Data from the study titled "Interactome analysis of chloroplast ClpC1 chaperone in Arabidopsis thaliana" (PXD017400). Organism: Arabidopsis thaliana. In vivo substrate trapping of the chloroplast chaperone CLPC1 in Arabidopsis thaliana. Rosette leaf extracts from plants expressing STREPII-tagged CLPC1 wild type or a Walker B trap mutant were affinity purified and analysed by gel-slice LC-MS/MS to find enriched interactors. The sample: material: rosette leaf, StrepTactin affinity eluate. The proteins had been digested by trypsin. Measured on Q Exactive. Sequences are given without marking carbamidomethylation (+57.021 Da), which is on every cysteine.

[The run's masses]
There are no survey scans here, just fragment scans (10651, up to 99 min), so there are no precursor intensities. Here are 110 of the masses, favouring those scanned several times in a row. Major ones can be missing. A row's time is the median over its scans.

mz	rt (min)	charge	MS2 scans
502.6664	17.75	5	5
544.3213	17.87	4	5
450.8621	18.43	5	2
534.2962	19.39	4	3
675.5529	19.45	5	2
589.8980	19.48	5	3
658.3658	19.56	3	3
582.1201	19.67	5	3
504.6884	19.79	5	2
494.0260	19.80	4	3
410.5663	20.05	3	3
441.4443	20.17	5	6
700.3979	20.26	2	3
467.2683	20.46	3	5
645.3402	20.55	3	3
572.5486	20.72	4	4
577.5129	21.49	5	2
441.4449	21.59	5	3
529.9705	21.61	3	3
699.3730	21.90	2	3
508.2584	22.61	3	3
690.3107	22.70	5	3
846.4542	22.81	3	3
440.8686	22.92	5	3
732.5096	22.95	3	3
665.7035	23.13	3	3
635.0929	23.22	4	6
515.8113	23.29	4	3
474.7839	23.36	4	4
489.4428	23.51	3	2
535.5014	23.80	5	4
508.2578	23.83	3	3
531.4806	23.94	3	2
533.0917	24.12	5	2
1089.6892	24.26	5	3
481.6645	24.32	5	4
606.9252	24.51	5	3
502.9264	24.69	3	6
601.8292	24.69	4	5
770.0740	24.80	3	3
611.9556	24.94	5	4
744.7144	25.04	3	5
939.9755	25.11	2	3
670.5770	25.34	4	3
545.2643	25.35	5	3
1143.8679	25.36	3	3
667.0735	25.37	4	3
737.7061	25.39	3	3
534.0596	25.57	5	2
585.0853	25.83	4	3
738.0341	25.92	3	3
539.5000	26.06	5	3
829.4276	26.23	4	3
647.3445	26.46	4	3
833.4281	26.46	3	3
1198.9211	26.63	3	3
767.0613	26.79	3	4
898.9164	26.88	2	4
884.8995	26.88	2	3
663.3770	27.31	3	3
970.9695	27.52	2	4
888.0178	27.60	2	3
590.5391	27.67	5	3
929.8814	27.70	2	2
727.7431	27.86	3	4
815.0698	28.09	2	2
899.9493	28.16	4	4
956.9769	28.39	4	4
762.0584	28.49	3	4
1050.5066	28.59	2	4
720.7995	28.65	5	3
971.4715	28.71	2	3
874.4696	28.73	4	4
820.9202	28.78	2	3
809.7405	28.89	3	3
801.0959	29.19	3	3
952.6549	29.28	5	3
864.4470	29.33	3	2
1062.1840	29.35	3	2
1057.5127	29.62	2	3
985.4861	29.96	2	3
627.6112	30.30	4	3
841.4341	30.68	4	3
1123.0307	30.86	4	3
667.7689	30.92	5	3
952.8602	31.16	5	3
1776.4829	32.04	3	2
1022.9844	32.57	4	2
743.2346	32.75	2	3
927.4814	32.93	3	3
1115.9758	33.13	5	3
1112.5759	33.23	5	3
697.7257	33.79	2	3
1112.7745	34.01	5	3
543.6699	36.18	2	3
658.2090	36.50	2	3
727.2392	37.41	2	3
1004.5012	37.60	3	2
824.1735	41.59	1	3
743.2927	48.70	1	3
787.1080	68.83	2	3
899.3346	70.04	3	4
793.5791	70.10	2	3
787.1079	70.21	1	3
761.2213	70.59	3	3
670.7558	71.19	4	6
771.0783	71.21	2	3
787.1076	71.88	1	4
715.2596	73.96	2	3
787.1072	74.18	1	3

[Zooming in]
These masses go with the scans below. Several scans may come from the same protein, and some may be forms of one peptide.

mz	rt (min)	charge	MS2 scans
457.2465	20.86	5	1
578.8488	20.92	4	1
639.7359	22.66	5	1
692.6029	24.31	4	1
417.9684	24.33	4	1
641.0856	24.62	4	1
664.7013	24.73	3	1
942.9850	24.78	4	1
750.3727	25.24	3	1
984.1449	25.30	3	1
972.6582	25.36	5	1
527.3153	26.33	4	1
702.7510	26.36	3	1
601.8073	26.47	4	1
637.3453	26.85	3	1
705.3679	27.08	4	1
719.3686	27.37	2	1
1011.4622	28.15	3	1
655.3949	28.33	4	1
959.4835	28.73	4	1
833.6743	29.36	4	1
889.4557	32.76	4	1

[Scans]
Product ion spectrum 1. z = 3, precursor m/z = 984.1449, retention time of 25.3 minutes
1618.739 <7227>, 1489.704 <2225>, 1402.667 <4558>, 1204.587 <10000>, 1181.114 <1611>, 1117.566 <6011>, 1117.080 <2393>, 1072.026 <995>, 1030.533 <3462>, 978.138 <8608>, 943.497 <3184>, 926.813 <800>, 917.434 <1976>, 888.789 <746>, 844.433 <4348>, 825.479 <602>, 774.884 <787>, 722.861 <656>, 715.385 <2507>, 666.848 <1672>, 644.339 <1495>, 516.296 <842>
Annotated peaks:
| m/z | ion |
|---|---|
| 516.296 | y5 |
| 644.339 | y6 +Q |
| 715.385 | y7 +A |
| 844.433 | y8 +E |
| 943.497 | y9 +V |
| 1030.533 | y10 +S |
| 1117.566 | y11 +S |
| 1204.587 | y12 +S |
| 666.848 | y13^2 +K |
| 774.884 | y15^2 +SE |
| 1117.080 | y21^2 |
| 1181.114 | y22^2 +Q |
| 1402.667 | b12 |
| 1489.704 | b13 +S |
| 1618.739 | b14 +E |
| 917.434 | b16^2 +KS |
| 722.861 | y14-NH3^2 |
| 978.138 | parent-H2O^3 |
Possible sequences:
  (+42.01)-MDATEQSLRQSLSEKSSSVEAQGNAVR - very strong, 99%
Source protein: Glycine--tRNA ligase, mitochondrial 1 (At1g29880, O23627)

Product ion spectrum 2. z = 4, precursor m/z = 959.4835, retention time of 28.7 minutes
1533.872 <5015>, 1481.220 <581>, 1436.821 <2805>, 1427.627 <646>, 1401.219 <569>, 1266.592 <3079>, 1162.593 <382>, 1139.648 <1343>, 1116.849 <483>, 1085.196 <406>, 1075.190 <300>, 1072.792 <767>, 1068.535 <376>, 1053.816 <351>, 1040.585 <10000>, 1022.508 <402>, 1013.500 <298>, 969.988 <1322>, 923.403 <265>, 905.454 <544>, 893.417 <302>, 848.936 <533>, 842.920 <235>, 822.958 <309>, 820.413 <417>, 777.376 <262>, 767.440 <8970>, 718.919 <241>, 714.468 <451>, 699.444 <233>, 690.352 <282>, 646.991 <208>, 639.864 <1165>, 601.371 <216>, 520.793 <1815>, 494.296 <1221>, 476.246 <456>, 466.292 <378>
Annotated peaks:
| m/z | ion |
|---|---|
| 601.371 | y5 |
| 714.468 | y6 +L |
| 1040.585 | y10 |
| 520.793 | y10^2 |
| 1139.648 | y11 +V |
| 1436.821 | y14 +PTV |
| 718.919 | y14^2 |
| 1533.872 | y15 +P |
| 767.440 | y15^2 |
| 476.246 | b4 |
| 690.352 | b6 +VD |
| 822.958 | y16-NH3^2 |
| 494.296 | int PPTVV |
Possible sequences:
  TVQFVDWCPTGFKCGINYQPPTVVPGGDLAKVQR - weak, 60%
  something unlisted - weak, 40%
Source protein: Tubulin alpha-5 chain (TUBA5, B9DHQ0), if the peptide is right

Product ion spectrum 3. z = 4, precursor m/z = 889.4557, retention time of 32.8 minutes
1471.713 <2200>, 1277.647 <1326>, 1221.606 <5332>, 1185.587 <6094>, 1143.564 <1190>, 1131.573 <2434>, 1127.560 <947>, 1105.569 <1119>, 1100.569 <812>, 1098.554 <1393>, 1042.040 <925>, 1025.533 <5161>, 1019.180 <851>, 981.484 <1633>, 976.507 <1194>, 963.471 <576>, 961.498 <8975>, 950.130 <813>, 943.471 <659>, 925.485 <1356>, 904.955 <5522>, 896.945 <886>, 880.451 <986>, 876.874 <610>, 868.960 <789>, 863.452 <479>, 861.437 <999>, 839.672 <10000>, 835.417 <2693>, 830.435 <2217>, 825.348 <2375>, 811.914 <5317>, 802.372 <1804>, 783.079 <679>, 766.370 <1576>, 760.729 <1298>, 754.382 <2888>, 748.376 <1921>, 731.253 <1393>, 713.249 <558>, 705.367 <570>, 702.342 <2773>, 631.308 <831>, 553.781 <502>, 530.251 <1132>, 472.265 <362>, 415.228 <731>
Annotated peaks:
| m/z | ion |
|---|---|
| 530.251 | y4 |
| 631.308 | y5 +T |
| 702.342 | y6 +A |
| 830.435 | y7 +K |
| 1105.569 | y9 +FQ |
| 748.376 | y13^2 |
| 868.960 | y15^2 +LK |
| 925.485 | y16^2 +L |
| 1098.554 | y19^2 +NMT |
| 1185.587 | y21^2 +SS |
| 1277.647 | y23^2 +LA |
| 839.672 | y32^4 |
Possible sequences:
  VVPGFLGGSADLASSNMTLLKAFGDFQKATPEER with an M+1 precursor - strong, 90%
Source protein: Transketolase-1, chloroplastic (TKL-1, Q8RWV0)

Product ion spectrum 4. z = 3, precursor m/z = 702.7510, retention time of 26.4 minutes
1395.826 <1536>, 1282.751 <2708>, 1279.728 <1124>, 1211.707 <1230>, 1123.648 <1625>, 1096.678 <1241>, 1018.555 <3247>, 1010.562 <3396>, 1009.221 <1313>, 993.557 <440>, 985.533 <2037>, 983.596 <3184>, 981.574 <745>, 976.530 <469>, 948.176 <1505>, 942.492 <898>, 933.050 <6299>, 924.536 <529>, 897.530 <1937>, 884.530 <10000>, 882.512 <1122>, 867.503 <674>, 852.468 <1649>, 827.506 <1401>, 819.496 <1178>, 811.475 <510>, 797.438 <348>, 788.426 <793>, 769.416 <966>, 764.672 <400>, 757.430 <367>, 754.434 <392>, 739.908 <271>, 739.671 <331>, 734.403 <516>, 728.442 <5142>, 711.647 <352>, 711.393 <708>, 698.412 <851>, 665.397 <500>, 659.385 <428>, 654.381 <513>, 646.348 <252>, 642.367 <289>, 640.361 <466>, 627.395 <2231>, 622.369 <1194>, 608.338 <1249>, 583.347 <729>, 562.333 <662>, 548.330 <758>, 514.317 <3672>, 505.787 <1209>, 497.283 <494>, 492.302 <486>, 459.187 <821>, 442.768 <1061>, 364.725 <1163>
Annotated peaks:
| m/z | ion |
|---|---|
| 514.317 | y5 |
| 627.395 | y6 +L |
| 728.442 | y7 +T |
| 364.725 | y7^2 |
| 827.506 | y8 +V |
| 884.530 | y9 +G |
| 442.768 | y9^2 |
| 983.596 | y10 +V |
| 492.302 | y10^2 |
| 1096.678 | y11 +L |
| 1211.707 | y12 +D |
| 1282.751 | y13 +A |
| 1395.826 | y14 +L |
| 698.412 | y14^2 |
| 819.496 | y16^2 +NK |
| 897.530 | y18^2 +GV |
| 933.050 | y19^2 +A |
| 622.369 | y19^3 |
| 1010.562 | b10 |
| 505.787 | b10^2 |
| 1123.648 | b11 +L |
| 562.333 | b11^2 |
| 1279.728 | b13 +VG |
| 640.361 | b13^2 |
| 497.283 | y5-NH3 |
| 867.503 | y9-NH3 |
| 924.536 | y19-NH3^2 |
Possible sequences:
  LQAGVNKLADLVGVTLGPKGR - very strong, 99%
Source protein: Chaperonin 60 subunit beta 1, chloroplastic (CPN60B1, P21240) (or a close relative)

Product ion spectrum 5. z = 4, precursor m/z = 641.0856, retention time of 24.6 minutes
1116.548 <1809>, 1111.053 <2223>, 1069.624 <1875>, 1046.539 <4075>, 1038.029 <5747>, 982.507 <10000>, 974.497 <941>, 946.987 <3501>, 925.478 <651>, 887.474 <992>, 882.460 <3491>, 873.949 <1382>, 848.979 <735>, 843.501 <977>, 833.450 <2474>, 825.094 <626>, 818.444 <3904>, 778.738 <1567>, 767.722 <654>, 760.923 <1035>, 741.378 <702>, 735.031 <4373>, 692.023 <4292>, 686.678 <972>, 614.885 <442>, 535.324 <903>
Annotated peaks:
| m/z | ion |
|---|---|
| 843.501 | y7 |
| 760.923 | y12^2 |
| 818.444 | y13^2 +D |
| 882.460 | y14^2 +Q |
| 946.987 | y15^2 +E |
| 982.507 | y16^2 +A |
| 1046.539 | y17^2 +Q |
| 1111.053 | y18^2 +E |
| 778.738 | y19^3 +I |
| 873.949 | y14-NH3^2 |
| 1038.029 | y17-NH3^2 |
Possible sequences:
  NLIEQAEQDYEKEKLNERIAK - strong, 90%
Source protein: Chaperonin 60 subunit beta 1, chloroplastic (CPN60B1, P21240) (or a close relative)

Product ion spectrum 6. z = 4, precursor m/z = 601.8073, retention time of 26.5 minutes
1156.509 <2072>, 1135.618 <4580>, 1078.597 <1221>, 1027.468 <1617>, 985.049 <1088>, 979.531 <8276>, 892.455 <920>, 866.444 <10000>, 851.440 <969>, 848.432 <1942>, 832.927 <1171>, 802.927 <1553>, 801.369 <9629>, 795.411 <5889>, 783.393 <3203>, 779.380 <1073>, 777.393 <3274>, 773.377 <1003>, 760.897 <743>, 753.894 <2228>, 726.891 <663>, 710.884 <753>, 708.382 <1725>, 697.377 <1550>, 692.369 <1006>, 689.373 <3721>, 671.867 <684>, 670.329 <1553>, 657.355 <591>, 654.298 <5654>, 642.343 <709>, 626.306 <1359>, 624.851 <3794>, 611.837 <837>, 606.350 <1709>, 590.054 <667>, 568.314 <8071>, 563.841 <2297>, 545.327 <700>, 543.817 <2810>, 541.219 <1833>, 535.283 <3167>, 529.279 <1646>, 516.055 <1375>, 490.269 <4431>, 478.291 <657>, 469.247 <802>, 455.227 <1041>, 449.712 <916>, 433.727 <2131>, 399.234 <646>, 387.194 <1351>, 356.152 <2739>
Annotated peaks:
| m/z | ion |
|---|---|
| 708.382 | y6 |
| 795.411 | y7 +S |
| 866.444 | y8 +A |
| 433.727 | y8^2 |
| 979.531 | y9 +L |
| 490.269 | y9^2 |
| 1078.597 | y10 +V |
| 1135.618 | y11 +G |
| 568.314 | y11^2 |
| 624.851 | y12^2 +L |
| 689.373 | y13^2 +E |
| 753.894 | y14^2 +E |
| 535.283 | y15^3 +P |
| 541.219 | b5 |
| 654.298 | b6 +L |
| 801.369 | b7 +F |
| 449.712 | b8^2 +P |
| 1027.468 | b9 +E |
| 1156.509 | b10 +E |
| 777.393 | y7-H2O |
| 848.432 | y8-H2O |
| 626.306 | a6 |
| 773.377 | a7 |
Possible sequences:
  MTNHGLFPEELGVLASYRGQGK - very strong, 99%
Source protein: Protein EXECUTER 2, chloroplastic (EX2, Q94AT5)

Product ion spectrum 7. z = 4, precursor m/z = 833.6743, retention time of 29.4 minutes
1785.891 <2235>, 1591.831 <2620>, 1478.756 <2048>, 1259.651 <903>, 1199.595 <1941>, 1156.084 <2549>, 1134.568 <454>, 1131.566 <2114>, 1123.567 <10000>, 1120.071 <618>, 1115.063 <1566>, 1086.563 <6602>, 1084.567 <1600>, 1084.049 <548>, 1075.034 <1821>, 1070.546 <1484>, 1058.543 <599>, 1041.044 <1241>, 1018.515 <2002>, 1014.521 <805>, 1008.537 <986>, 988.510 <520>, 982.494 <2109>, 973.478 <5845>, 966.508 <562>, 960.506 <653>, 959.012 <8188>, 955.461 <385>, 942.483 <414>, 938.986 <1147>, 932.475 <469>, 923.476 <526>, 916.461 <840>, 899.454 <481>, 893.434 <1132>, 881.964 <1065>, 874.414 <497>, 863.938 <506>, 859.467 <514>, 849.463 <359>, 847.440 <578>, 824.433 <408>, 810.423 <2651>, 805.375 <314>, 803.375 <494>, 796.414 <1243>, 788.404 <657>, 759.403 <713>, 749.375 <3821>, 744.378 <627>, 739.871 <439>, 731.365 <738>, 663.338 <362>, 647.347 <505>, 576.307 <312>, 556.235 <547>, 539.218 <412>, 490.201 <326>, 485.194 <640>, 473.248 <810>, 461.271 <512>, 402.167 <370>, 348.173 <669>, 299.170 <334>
Annotated peaks:
| m/z | ion |
|---|---|
| 461.271 | y4 |
| 576.307 | y5 +D |
| 663.338 | y6 +S |
| 847.440 | y8 +AL |
| 1478.756 | y14 |
| 739.871 | y14^2 |
| 1591.831 | y15 +I |
| 796.414 | y15^2 |
| 938.986 | y18^2 +DAV |
| 982.494 | y19^2 +S |
| 1075.034 | y21^2 +NA |
| 1123.567 | y22^2 +P |
| 749.375 | y22^3 |
| 299.170 | b3 +VAQ |
| 647.347 | b6 +GKY |
| 810.423 | b7 +Y |
| 973.478 | b8 +Y |
| 1086.563 | b9 +L |
| 759.403 | y7-NH3 |
| 731.365 | y14-NH3^2 |
| 1115.063 | y22-NH3^2 |
| 955.461 | b8-H2O |
| 556.235 | int PNASDA |
Possible sequences:
  VAQGKYYYLPNASDAVISATTRDALSDLKNS - strong, 90%
Source protein: Magnesium-chelatase subunit ChlD, chloroplastic (CHLD, Q9SJE1)

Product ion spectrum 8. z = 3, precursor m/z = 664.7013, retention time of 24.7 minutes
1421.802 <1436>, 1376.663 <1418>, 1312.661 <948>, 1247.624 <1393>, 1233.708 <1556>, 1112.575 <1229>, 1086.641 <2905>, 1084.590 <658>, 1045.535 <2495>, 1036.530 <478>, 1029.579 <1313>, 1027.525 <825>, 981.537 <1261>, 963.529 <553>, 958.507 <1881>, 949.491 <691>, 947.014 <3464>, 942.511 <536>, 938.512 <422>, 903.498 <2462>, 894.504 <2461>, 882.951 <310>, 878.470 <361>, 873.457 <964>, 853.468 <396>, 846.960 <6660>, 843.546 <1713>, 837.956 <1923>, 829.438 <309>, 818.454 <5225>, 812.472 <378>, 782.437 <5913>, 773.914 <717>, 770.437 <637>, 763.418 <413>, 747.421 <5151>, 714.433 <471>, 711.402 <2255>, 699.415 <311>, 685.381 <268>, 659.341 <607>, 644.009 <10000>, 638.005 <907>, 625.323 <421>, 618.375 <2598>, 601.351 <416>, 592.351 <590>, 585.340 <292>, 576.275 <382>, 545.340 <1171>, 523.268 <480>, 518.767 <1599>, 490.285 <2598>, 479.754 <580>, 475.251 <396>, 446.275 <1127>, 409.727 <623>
Annotated peaks:
| m/z | ion |
|---|---|
| 446.275 | y5 |
| 545.340 | y6 +V |
| 843.546 | y9 +GKI |
| 1086.641 | y11 +GW |
| 1233.708 | y12 +F |
| 1421.802 | y14 +ST |
| 711.402 | y14^2 |
| 782.437 | y16^2 +AA |
| 846.960 | y17^2 +E |
| 903.498 | y18^2 +I |
| 947.014 | y19^2 +S |
| 773.914 | b15^2 |
| 837.956 | y17-H2O^2 |
| 894.504 | y18-H2O^2 |
| 938.512 | y19-NH3^2 |
Possible sequences:
  VSIEAASTFGWGKIVGGKGK - very strong, 99%
Source protein: Transketolase-1, chloroplastic (TKL-1, Q8RWV0)

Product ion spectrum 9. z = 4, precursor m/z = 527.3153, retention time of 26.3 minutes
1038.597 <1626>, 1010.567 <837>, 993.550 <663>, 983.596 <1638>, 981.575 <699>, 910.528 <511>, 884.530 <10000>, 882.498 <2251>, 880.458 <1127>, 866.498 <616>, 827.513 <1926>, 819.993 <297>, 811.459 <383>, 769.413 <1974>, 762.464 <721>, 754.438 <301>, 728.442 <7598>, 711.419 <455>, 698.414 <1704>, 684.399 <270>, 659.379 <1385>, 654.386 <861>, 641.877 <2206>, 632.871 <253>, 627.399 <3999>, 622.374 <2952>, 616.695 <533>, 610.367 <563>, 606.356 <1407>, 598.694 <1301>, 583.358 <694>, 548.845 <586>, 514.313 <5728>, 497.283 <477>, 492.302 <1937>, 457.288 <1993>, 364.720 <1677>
The same neutral mass as scan 4, in a different charge state and at about the same time. Shared peaks include that scan's y7, y7^2, y8, y9, y10, y10^2, y14^2 and y19^3.
Annotated peaks:
| m/z | ion |
|---|---|
| 457.288 | y4 |
| 514.313 | y5 +G |
| 627.399 | y6 +L |
| 728.442 | y7 +T |
| 364.720 | y7^2 |
| 827.513 | y8 +V |
| 884.530 | y9 +G |
| 983.596 | y10 +V |
| 492.302 | y10^2 |
| 548.845 | y11^2 +L |
| 606.356 | y12^2 +D |
| 641.877 | y13^2 +A |
| 698.414 | y14^2 +L |
| 762.464 | y15^2 +K |
| 598.694 | y18^3 +GVN |
| 622.374 | y19^3 +A |
| 711.419 | b7 |
| 1010.567 | b10 +LAD |
| 497.283 | y5-NH3 |
| 610.367 | y6-NH3 |
| 632.871 | y13-H2O^2 |
| 993.550 | b10-NH3 |
Possible sequences:
  LQAGVNKLADLVGVTLGPKGR - very strong, 99%
Source protein: Chaperonin 60 subunit beta 1, chloroplastic (CPN60B1, P21240) (or a close relative)

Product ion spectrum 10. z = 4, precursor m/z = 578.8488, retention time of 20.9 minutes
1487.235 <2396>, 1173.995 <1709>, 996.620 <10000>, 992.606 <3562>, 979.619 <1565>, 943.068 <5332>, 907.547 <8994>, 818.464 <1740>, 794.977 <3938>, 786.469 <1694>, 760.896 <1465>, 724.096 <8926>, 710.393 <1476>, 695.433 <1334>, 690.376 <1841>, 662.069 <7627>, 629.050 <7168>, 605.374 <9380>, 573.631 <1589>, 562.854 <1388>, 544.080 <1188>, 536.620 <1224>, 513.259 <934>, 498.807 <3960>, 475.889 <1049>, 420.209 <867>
Annotated peaks:
| m/z | ion |
|---|---|
| 786.469 | y7 |
| 996.620 | y9 +PL |
| 498.807 | y9^2 |
| 562.854 | y10^2 +K |
| 794.977 | y14^2 |
| 907.547 | y16^2 +PK |
| 605.374 | y16^3 |
| 943.068 | y17^2 +A |
| 629.050 | y17^3 |
| 992.606 | y18^2 +V |
| 662.069 | y18^3 |
| 724.096 | y20^3 +SV |
Possible sequences:
  AASVVAPKYTSIKPLGDRVLVK - strong, 90%
Source protein: 20 kDa chaperonin, chloroplastic (CPN20, O65282)

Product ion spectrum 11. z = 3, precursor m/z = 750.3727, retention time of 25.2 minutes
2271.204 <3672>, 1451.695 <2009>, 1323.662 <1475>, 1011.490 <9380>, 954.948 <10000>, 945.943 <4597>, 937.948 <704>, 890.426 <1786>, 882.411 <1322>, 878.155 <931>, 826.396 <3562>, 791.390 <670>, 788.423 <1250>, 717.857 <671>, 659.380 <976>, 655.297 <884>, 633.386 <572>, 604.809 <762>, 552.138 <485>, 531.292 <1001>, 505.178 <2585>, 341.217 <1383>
Relative to scan 5, the neutral mass is about 312.22 Da lighter. Shifted by that mass, divided by the ion's charge: scan 5's y7 to 531.292 (y4 here), y12^2 to 604.809 (y9^2 here), y16^2 to 826.396 (y13^2 here), y17^2 to 890.426 (y14^2 here), y18^2 to 954.948 (y15^2 here).
Annotated peaks:
| m/z | ion |
|---|---|
| 531.292 | y4 |
| 659.380 | y5 +K |
| 788.423 | y6 +E |
| 604.809 | y9^2 +YEK |
| 1323.662 | y10 +D |
| 1451.695 | y11 +Q |
| 826.396 | y13^2 +AE |
| 890.426 | y14^2 +Q |
| 954.948 | y15^2 +E |
| 1011.490 | y16^2 +I |
| 341.217 | b3 +NLI |
| 945.943 | y15-H2O^2 |
Possible sequences:
  NLIEQAEQDYEKEKLNER - very strong, 99%
Source protein: Chaperonin 60 subunit beta 1, chloroplastic (CPN60B1, P21240) (or a close relative)

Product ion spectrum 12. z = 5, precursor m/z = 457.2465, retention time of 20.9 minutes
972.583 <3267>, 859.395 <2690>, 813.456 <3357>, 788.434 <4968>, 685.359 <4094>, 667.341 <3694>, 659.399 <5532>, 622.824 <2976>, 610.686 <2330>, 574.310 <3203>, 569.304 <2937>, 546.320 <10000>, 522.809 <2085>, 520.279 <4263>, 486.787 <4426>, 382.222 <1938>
Annotated peaks:
| m/z | ion |
|---|---|
| 546.320 | y4 |
| 659.399 | y5 +I |
| 788.434 | y6 +E |
| 685.359 | b6 |
| 813.456 | b7 +K |
| 520.279 | b9^2 +PE |
| 667.341 | b6-H2O |
Possible sequences:
  TQRGIEKPEPPNFEIGWKR - strong, 90%
Source protein: Protein CHLORORESPIRATORY REDUCTION 41, chloroplastic (CRR41, Q9C685)

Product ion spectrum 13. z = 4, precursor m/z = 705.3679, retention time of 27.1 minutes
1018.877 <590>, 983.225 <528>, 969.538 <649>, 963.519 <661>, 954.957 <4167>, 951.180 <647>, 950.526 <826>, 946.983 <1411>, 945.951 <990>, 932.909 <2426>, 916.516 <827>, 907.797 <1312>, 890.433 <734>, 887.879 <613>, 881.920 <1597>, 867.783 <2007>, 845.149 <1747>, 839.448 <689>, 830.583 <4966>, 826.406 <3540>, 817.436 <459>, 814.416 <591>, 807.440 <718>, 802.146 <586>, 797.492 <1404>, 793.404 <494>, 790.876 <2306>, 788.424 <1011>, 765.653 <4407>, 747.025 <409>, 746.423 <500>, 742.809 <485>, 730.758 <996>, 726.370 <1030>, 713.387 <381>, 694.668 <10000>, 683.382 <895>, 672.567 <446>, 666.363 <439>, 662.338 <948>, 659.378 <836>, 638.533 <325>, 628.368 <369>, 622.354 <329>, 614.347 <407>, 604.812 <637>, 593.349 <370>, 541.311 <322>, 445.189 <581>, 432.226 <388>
Compared with scan 11, the neutral mass is about 569.35 Da heavier. Recurring here: that scan's y5, y6, y9^2, y13^2, y14^2 and y15^2.
Annotated peaks:
| m/z | ion |
|---|---|
| 659.378 | y5 |
| 788.424 | y6 +E |
| 916.516 | y7 +K |
| 604.812 | y9^2 +YE |
| 662.338 | y10^2 +D |
| 726.370 | y11^2 +Q |
| 790.876 | y12^2 +E |
| 826.406 | y13^2 +A |
| 890.433 | y14^2 +Q |
| 954.957 | y15^2 +E |
| 797.492 | b7 |
| 881.920 | y14-NH3^2 |
| 945.951 | y15-H2O^2 |
Possible sequences:
  VTQIKNLIEQAEQDYEKEKLNER - very strong, 99%
Source protein: Chaperonin 60 subunit beta 1, chloroplastic (CPN60B1, P21240)

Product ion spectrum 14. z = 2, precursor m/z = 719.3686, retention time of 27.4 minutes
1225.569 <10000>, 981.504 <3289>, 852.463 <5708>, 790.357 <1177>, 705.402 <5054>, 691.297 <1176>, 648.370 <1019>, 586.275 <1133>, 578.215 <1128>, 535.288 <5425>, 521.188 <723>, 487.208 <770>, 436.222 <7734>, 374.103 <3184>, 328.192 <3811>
Annotated peaks:
| m/z | ion |
|---|---|
| 436.222 | y4 |
| 535.288 | y5 +V |
| 648.370 | y6 +I |
| 705.402 | y7 +G |
| 852.463 | y8 +F |
| 981.504 | y9 +E |
| 1225.569 | y11 +DE |
| 328.192 | b3 +VLD |
| 586.275 | b5 +EE |
| 790.357 | b7 +FG |
| 521.188 | int DEEF |
Possible sequences:
  VLDEEFGIVKGTM - very strong, 99%
Source protein: Glyceraldehyde-3-phosphate dehydrogenase GAPB, chloroplastic (GAPB, P25857)

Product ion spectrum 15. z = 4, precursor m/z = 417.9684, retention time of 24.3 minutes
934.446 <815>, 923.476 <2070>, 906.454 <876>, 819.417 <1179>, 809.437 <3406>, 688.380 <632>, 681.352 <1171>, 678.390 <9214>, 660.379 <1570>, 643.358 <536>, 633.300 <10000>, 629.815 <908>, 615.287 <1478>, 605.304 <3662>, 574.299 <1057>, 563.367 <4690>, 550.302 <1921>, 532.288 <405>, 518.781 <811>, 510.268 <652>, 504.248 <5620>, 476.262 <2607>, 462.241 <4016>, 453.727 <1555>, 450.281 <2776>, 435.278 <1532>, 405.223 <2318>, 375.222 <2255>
Annotated peaks:
| m/z | ion |
|---|---|
| 450.281 | y3 +FRK |
| 563.367 | y4 +L |
| 678.390 | y5 +D |
| 809.437 | y6 +M |
| 405.223 | y6^2 |
| 923.476 | y7 +N |
| 462.241 | y7^2 |
| 518.781 | y8^2 +L |
| 504.248 | b4 |
| 633.300 | b5 +E |
| 660.379 | y5-H2O |
| 906.454 | y7-NH3 |
| 453.727 | y7-NH3^2 |
| 510.268 | y8-NH3^2 |
| 574.299 | y9-H2O^2 |
| 615.287 | b5-H2O |
| 476.262 | a4 |
| 605.304 | a5 |
| 532.288 | int DLFR |
Possible sequences:
  ARFEELNMDLFRK - very strong, 99%
Source protein: Heat shock 70 kDa protein 1 (HSP70-1, P22953) (or a close relative)

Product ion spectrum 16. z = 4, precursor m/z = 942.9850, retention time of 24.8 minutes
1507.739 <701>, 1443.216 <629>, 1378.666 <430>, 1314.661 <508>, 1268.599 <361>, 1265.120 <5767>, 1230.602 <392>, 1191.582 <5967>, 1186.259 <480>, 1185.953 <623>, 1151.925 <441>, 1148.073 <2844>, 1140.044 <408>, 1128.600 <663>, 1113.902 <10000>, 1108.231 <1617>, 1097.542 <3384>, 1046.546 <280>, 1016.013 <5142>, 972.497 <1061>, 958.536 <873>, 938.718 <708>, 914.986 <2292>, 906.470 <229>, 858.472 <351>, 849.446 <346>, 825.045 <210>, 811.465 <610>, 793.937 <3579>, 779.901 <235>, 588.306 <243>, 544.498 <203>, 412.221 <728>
Annotated peaks:
| m/z | ion |
|---|---|
| 793.937 | y14^2 |
| 914.986 | y16^2 +NQ |
| 972.497 | y17^2 +D |
| 1016.013 | y18^2 +S |
| 1097.542 | y19^2 +Y |
| 1148.073 | y20^2 +T |
| 1191.582 | y21^2 +S |
| 1265.120 | y22^2 +F |
| 1314.661 | y23^2 +V |
| 1378.666 | y24^2 +Q |
| 1443.216 | y25^2 +E |
| 1113.902 | y29^3 |
| 849.446 | y15-NH3^2 |
| 906.470 | y16-NH3^2 |
| 412.221 | b4-H2O |
| 779.901 | b14-NH3^2 |
| 938.718 | parent-NH3^4 |
Possible sequences:
  NTTIPTKKEQVFSTYSDNQPGVLIQVYEGERAR - strong, 90%
Source protein: Heat shock 70 kDa protein 1 (HSP70-1, P22953) (or a close relative)

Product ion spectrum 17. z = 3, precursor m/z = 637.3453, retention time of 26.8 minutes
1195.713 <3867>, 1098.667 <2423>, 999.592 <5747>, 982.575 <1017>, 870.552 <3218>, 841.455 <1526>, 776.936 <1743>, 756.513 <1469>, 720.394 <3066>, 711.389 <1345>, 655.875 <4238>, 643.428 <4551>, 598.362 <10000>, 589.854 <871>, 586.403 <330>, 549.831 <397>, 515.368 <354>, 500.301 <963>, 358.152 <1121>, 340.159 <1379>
Annotated peaks:
| m/z | ion |
|---|---|
| 515.368 | y4 |
| 586.403 | y5 +A |
| 643.428 | y6 +G |
| 756.513 | y7 +I |
| 870.552 | y8 +N |
| 999.592 | y9 +E |
| 500.301 | y9^2 |
| 1098.667 | y10 +V |
| 549.831 | y10^2 |
| 1195.713 | y11 +P |
| 598.362 | y11^2 |
| 655.875 | y12^2 +D |
| 720.394 | y13^2 +E |
| 776.936 | y14^2 +L |
| 841.455 | y15^2 +E |
| 982.575 | y9-NH3 |
| 589.854 | y11-NH3^2 |
| 711.389 | y13-H2O^2 |
Possible sequences:
  EVELEDPVENIGAKLVR - very strong, 99%
Source protein: Chaperonin 60 subunit beta 1, chloroplastic (CPN60B1, P21240) (or a close relative)

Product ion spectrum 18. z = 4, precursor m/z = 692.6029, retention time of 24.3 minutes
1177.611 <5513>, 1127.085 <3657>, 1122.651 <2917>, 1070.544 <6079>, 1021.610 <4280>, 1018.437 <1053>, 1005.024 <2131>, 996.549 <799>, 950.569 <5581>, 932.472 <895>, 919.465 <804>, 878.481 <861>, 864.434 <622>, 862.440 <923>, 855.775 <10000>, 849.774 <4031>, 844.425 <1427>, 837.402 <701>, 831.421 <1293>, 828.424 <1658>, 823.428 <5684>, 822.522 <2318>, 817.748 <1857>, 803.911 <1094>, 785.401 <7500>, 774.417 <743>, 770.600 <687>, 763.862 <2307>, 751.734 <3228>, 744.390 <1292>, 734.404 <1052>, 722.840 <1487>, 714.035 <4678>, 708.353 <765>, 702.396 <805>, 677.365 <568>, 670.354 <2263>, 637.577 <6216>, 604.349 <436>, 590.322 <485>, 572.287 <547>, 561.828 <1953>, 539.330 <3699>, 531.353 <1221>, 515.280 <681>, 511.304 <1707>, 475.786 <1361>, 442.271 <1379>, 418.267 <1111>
Annotated peaks:
| m/z | ion |
|---|---|
| 418.267 | y4 |
| 531.353 | y5 +I |
| 950.569 | y9 |
| 475.786 | y9^2 |
| 1021.610 | y10 +A |
| 511.304 | y10^2 |
| 1122.651 | y11 +T |
| 561.828 | y11^2 |
| 1005.024 | y19^2 |
| 670.354 | y19^3 |
| 1070.544 | y20^2 +M |
| 714.035 | y20^3 |
| 1127.085 | y21^2 +L |
| 751.734 | y21^3 |
| 1177.611 | y22^2 +T |
| 785.401 | y22^3 |
| 823.428 | y23^3 +N |
| 855.775 | y24^3 +P |
| 844.425 | y17-H2O^2 |
Possible sequences:
  AMPNTLMFRPADGNETAGAYKIAVTK - strong, 90%
Source protein: Transketolase-1, chloroplastic (TKL-1, Q8RWV0)

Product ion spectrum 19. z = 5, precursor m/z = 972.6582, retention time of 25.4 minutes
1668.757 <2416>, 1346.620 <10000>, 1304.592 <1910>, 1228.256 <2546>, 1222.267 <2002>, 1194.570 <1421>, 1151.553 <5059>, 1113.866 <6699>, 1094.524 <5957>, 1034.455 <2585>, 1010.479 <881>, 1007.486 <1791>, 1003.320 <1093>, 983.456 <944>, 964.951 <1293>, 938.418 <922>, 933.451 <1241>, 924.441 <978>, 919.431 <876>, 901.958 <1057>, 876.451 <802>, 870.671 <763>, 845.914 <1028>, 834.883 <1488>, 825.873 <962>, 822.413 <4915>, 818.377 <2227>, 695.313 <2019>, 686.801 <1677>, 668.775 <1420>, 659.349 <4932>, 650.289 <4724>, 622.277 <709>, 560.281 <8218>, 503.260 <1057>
Annotated peaks: none
Possible sequences: no peptide assigned

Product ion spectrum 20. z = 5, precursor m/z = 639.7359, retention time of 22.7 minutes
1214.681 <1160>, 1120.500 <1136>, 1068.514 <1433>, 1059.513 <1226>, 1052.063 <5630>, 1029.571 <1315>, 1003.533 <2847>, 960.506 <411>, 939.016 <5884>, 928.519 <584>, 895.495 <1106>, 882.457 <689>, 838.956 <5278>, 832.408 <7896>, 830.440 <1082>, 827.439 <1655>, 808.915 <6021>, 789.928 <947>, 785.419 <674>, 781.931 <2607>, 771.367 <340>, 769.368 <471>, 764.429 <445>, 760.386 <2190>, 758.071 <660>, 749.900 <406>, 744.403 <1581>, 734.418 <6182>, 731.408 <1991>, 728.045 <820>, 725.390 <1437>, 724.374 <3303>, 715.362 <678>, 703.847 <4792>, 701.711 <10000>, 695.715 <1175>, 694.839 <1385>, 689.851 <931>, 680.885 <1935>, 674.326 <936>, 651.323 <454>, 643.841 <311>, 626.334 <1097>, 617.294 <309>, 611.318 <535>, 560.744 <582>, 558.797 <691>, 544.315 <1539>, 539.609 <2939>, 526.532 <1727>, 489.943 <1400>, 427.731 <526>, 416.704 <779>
Annotated peaks:
| m/z | ion |
|---|---|
| 832.408 | y6 |
| 416.704 | y6^2 |
| 960.506 | y7 +K |
| 703.847 | y11^2 |
| 760.386 | y12^2 +I |
| 808.915 | y13^2 +P |
| 539.609 | y13^3 |
| 558.797 | b10^2 |
| 689.851 | b12^2 +YV |
| 789.928 | b14^2 +SI |
| 694.839 | y11-H2O^2 |
| 724.374 | b13-H2O^2 |
Possible sequences:
  LTKLSKDQSDYVSIPIEGPYKPPHYRY - strong, 90%
Source protein: Adenosylhomocysteinase 1 (SAHH1, O23255)

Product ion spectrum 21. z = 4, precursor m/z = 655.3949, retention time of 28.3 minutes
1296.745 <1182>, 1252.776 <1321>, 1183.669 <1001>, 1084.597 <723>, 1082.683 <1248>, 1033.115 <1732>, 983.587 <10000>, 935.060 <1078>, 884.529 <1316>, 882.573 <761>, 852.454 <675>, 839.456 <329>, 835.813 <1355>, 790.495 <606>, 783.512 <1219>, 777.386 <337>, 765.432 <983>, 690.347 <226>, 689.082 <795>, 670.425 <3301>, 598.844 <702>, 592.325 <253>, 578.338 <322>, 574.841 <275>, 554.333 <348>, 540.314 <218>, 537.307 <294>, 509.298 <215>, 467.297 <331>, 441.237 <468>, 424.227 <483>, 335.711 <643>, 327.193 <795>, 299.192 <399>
Annotated peaks:
| m/z | ion |
|---|---|
| 670.425 | y6 |
| 335.711 | y6^2 |
| 783.512 | y7 +L |
| 882.573 | y8 +V |
| 1082.683 | y10 +SL |
| 1252.776 | y12 +AV |
| 790.495 | y16^2 |
| 884.529 | y18^2 +ST |
| 935.060 | y19^2 +T |
| 983.587 | y20^2 +P |
| 1033.115 | y21^2 +V |
| 689.082 | y21^3 |
| 441.237 | b5 |
| 554.333 | b6 +I |
| 424.227 | b5-NH3 |
| 537.307 | b6-NH3 |
| 467.297 | int PQLK |
Possible sequences:
  AAALNIVPTSTGAAKAVSLVLPQLKGK - strong, 90%
Source protein: Glyceraldehyde-3-phosphate dehydrogenase GAPB, chloroplastic (GAPB, P25857)

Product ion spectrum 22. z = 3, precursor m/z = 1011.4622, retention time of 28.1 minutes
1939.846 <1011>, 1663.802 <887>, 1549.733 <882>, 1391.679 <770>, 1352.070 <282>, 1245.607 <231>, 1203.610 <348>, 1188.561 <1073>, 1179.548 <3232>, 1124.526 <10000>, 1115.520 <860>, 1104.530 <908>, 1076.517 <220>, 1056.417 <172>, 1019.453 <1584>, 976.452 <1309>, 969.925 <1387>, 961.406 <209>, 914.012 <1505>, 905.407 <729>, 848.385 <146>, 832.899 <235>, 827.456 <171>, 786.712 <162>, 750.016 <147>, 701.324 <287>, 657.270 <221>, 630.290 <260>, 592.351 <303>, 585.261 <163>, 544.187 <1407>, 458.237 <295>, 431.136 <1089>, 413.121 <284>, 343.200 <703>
Annotated peaks:
| m/z | ion |
|---|---|
| 458.237 | y4 |
| 630.290 | y6 +GD |
| 701.324 | y7 +A |
| 848.385 | y8 +F |
| 905.407 | y9 +G |
| 976.452 | y10 +A |
| 1104.530 | y11 +K |
| 1203.610 | y12 +V |
| 1391.679 | y14 +GM |
| 1549.733 | y16 +GT |
| 1663.802 | y17 +N |
| 969.925 | y19^2 +CD |
| 1019.453 | y20^2 +V |
| 1124.526 | y22^2 +PI |
| 1188.561 | y23^2 +Q |
| 544.187 | b5 |
| 657.270 | b6 +I |
| 961.406 | y19-NH3^2 |
| 1115.520 | y22-H2O^2 |
| 1179.548 | y23-H2O^2 |
| 1076.517 | b10-H2O |
Possible sequences:
  (+42.01)-AEADDIQPIVCDNGTGMVKAGFAGDDAPR - very strong, 99%
Source protein: Actin-2 (ACT2, Q96292)

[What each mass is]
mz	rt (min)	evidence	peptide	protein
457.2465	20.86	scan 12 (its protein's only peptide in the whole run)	TQRGIEKPEPPNFEIGWKR	CRR41 (rests on one peptide)
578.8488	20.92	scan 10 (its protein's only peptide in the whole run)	AASVVAPKYTSIKPLGDRVLVK	CPN20 (rests on one peptide)
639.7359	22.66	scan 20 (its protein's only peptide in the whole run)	LTKLSKDQSDYVSIPIEGPYKPPHYRY	SAHH1 (rests on one peptide)
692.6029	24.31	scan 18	AMPNTLMFRPADGNETAGAYKIAVTK	TKL-1
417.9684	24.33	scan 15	ARFEELNMDLFRK	HSP70-1 (or a close relative)
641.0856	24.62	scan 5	NLIEQAEQDYEKEKLNERIAK	CPN60B1 (or a close relative)
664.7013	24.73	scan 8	VSIEAASTFGWGKIVGGKGK	TKL-1
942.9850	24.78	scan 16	NTTIPTKKEQVFSTYSDNQPGVLIQVYEGERAR	HSP70-1 (or a close relative)
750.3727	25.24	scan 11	NLIEQAEQDYEKEKLNER	CPN60B1 (or a close relative)
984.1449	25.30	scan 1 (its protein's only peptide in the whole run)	(+42.01)-MDATEQSLRQSLSEKSSSVEAQGNAVR	At1g29880 (rests on one peptide)
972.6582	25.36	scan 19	unknown	-
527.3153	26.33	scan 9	LQAGVNKLADLVGVTLGPKGR	CPN60B1 (or a close relative)
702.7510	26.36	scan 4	LQAGVNKLADLVGVTLGPKGR	CPN60B1 (or a close relative)
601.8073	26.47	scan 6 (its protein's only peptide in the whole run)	MTNHGLFPEELGVLASYRGQGK	EX2 (rests on one peptide)
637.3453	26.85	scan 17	EVELEDPVENIGAKLVR	CPN60B1 (or a close relative)
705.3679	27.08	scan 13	VTQIKNLIEQAEQDYEKEKLNER	CPN60B1
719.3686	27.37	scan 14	VLDEEFGIVKGTM	GAPB
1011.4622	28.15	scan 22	(+42.01)-AEADDIQPIVCDNGTGMVKAGFAGDDAPR	ACT2
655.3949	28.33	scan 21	AAALNIVPTSTGAAKAVSLVLPQLKGK	GAPB
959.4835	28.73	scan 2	TVQFVDWCPTGFKCGINYQPPTVVPGGDLAKVQR (uncertain)	TUBA5, if the peptide is right
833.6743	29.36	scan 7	VAQGKYYYLPNASDAVISATTRDALSDLKNS	CHLD
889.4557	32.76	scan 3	VVPGFLGGSADLASSNMTLLKAFGDFQKATPEER with an M+1 precursor	TKL-1

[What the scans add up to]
- Scans 3, 8 and 18: 3 peptides of Transketolase-1, chloroplastic (TKL-1, Q8RWV0). These scans cover residues 447-480, 562-587 and 687-706 of its 741 residues.
- Scans 4, 5, 9, 11, 13 and 17: 5 peptides of Chaperonin 60 subunit beta 1, chloroplastic (CPN60B1, P21240). These scans cover residues 71-91, 114-130 and 400-425 of its 600 residues. 4 of the peptides could also come from a close relative.
- Scans 14 and 21: 2 peptides of Glyceraldehyde-3-phosphate dehydrogenase GAPB, chloroplastic (GAPB, P25857). These scans cover residues 246-258 and 283-309 of its 447 residues.
- Scans 15 and 16: 2 peptides of Heat shock 70 kDa protein 1 (HSP70-1, P22953). These scans cover residues 306-318 and 423-455 of its 651 residues. Each could also come from a close relative.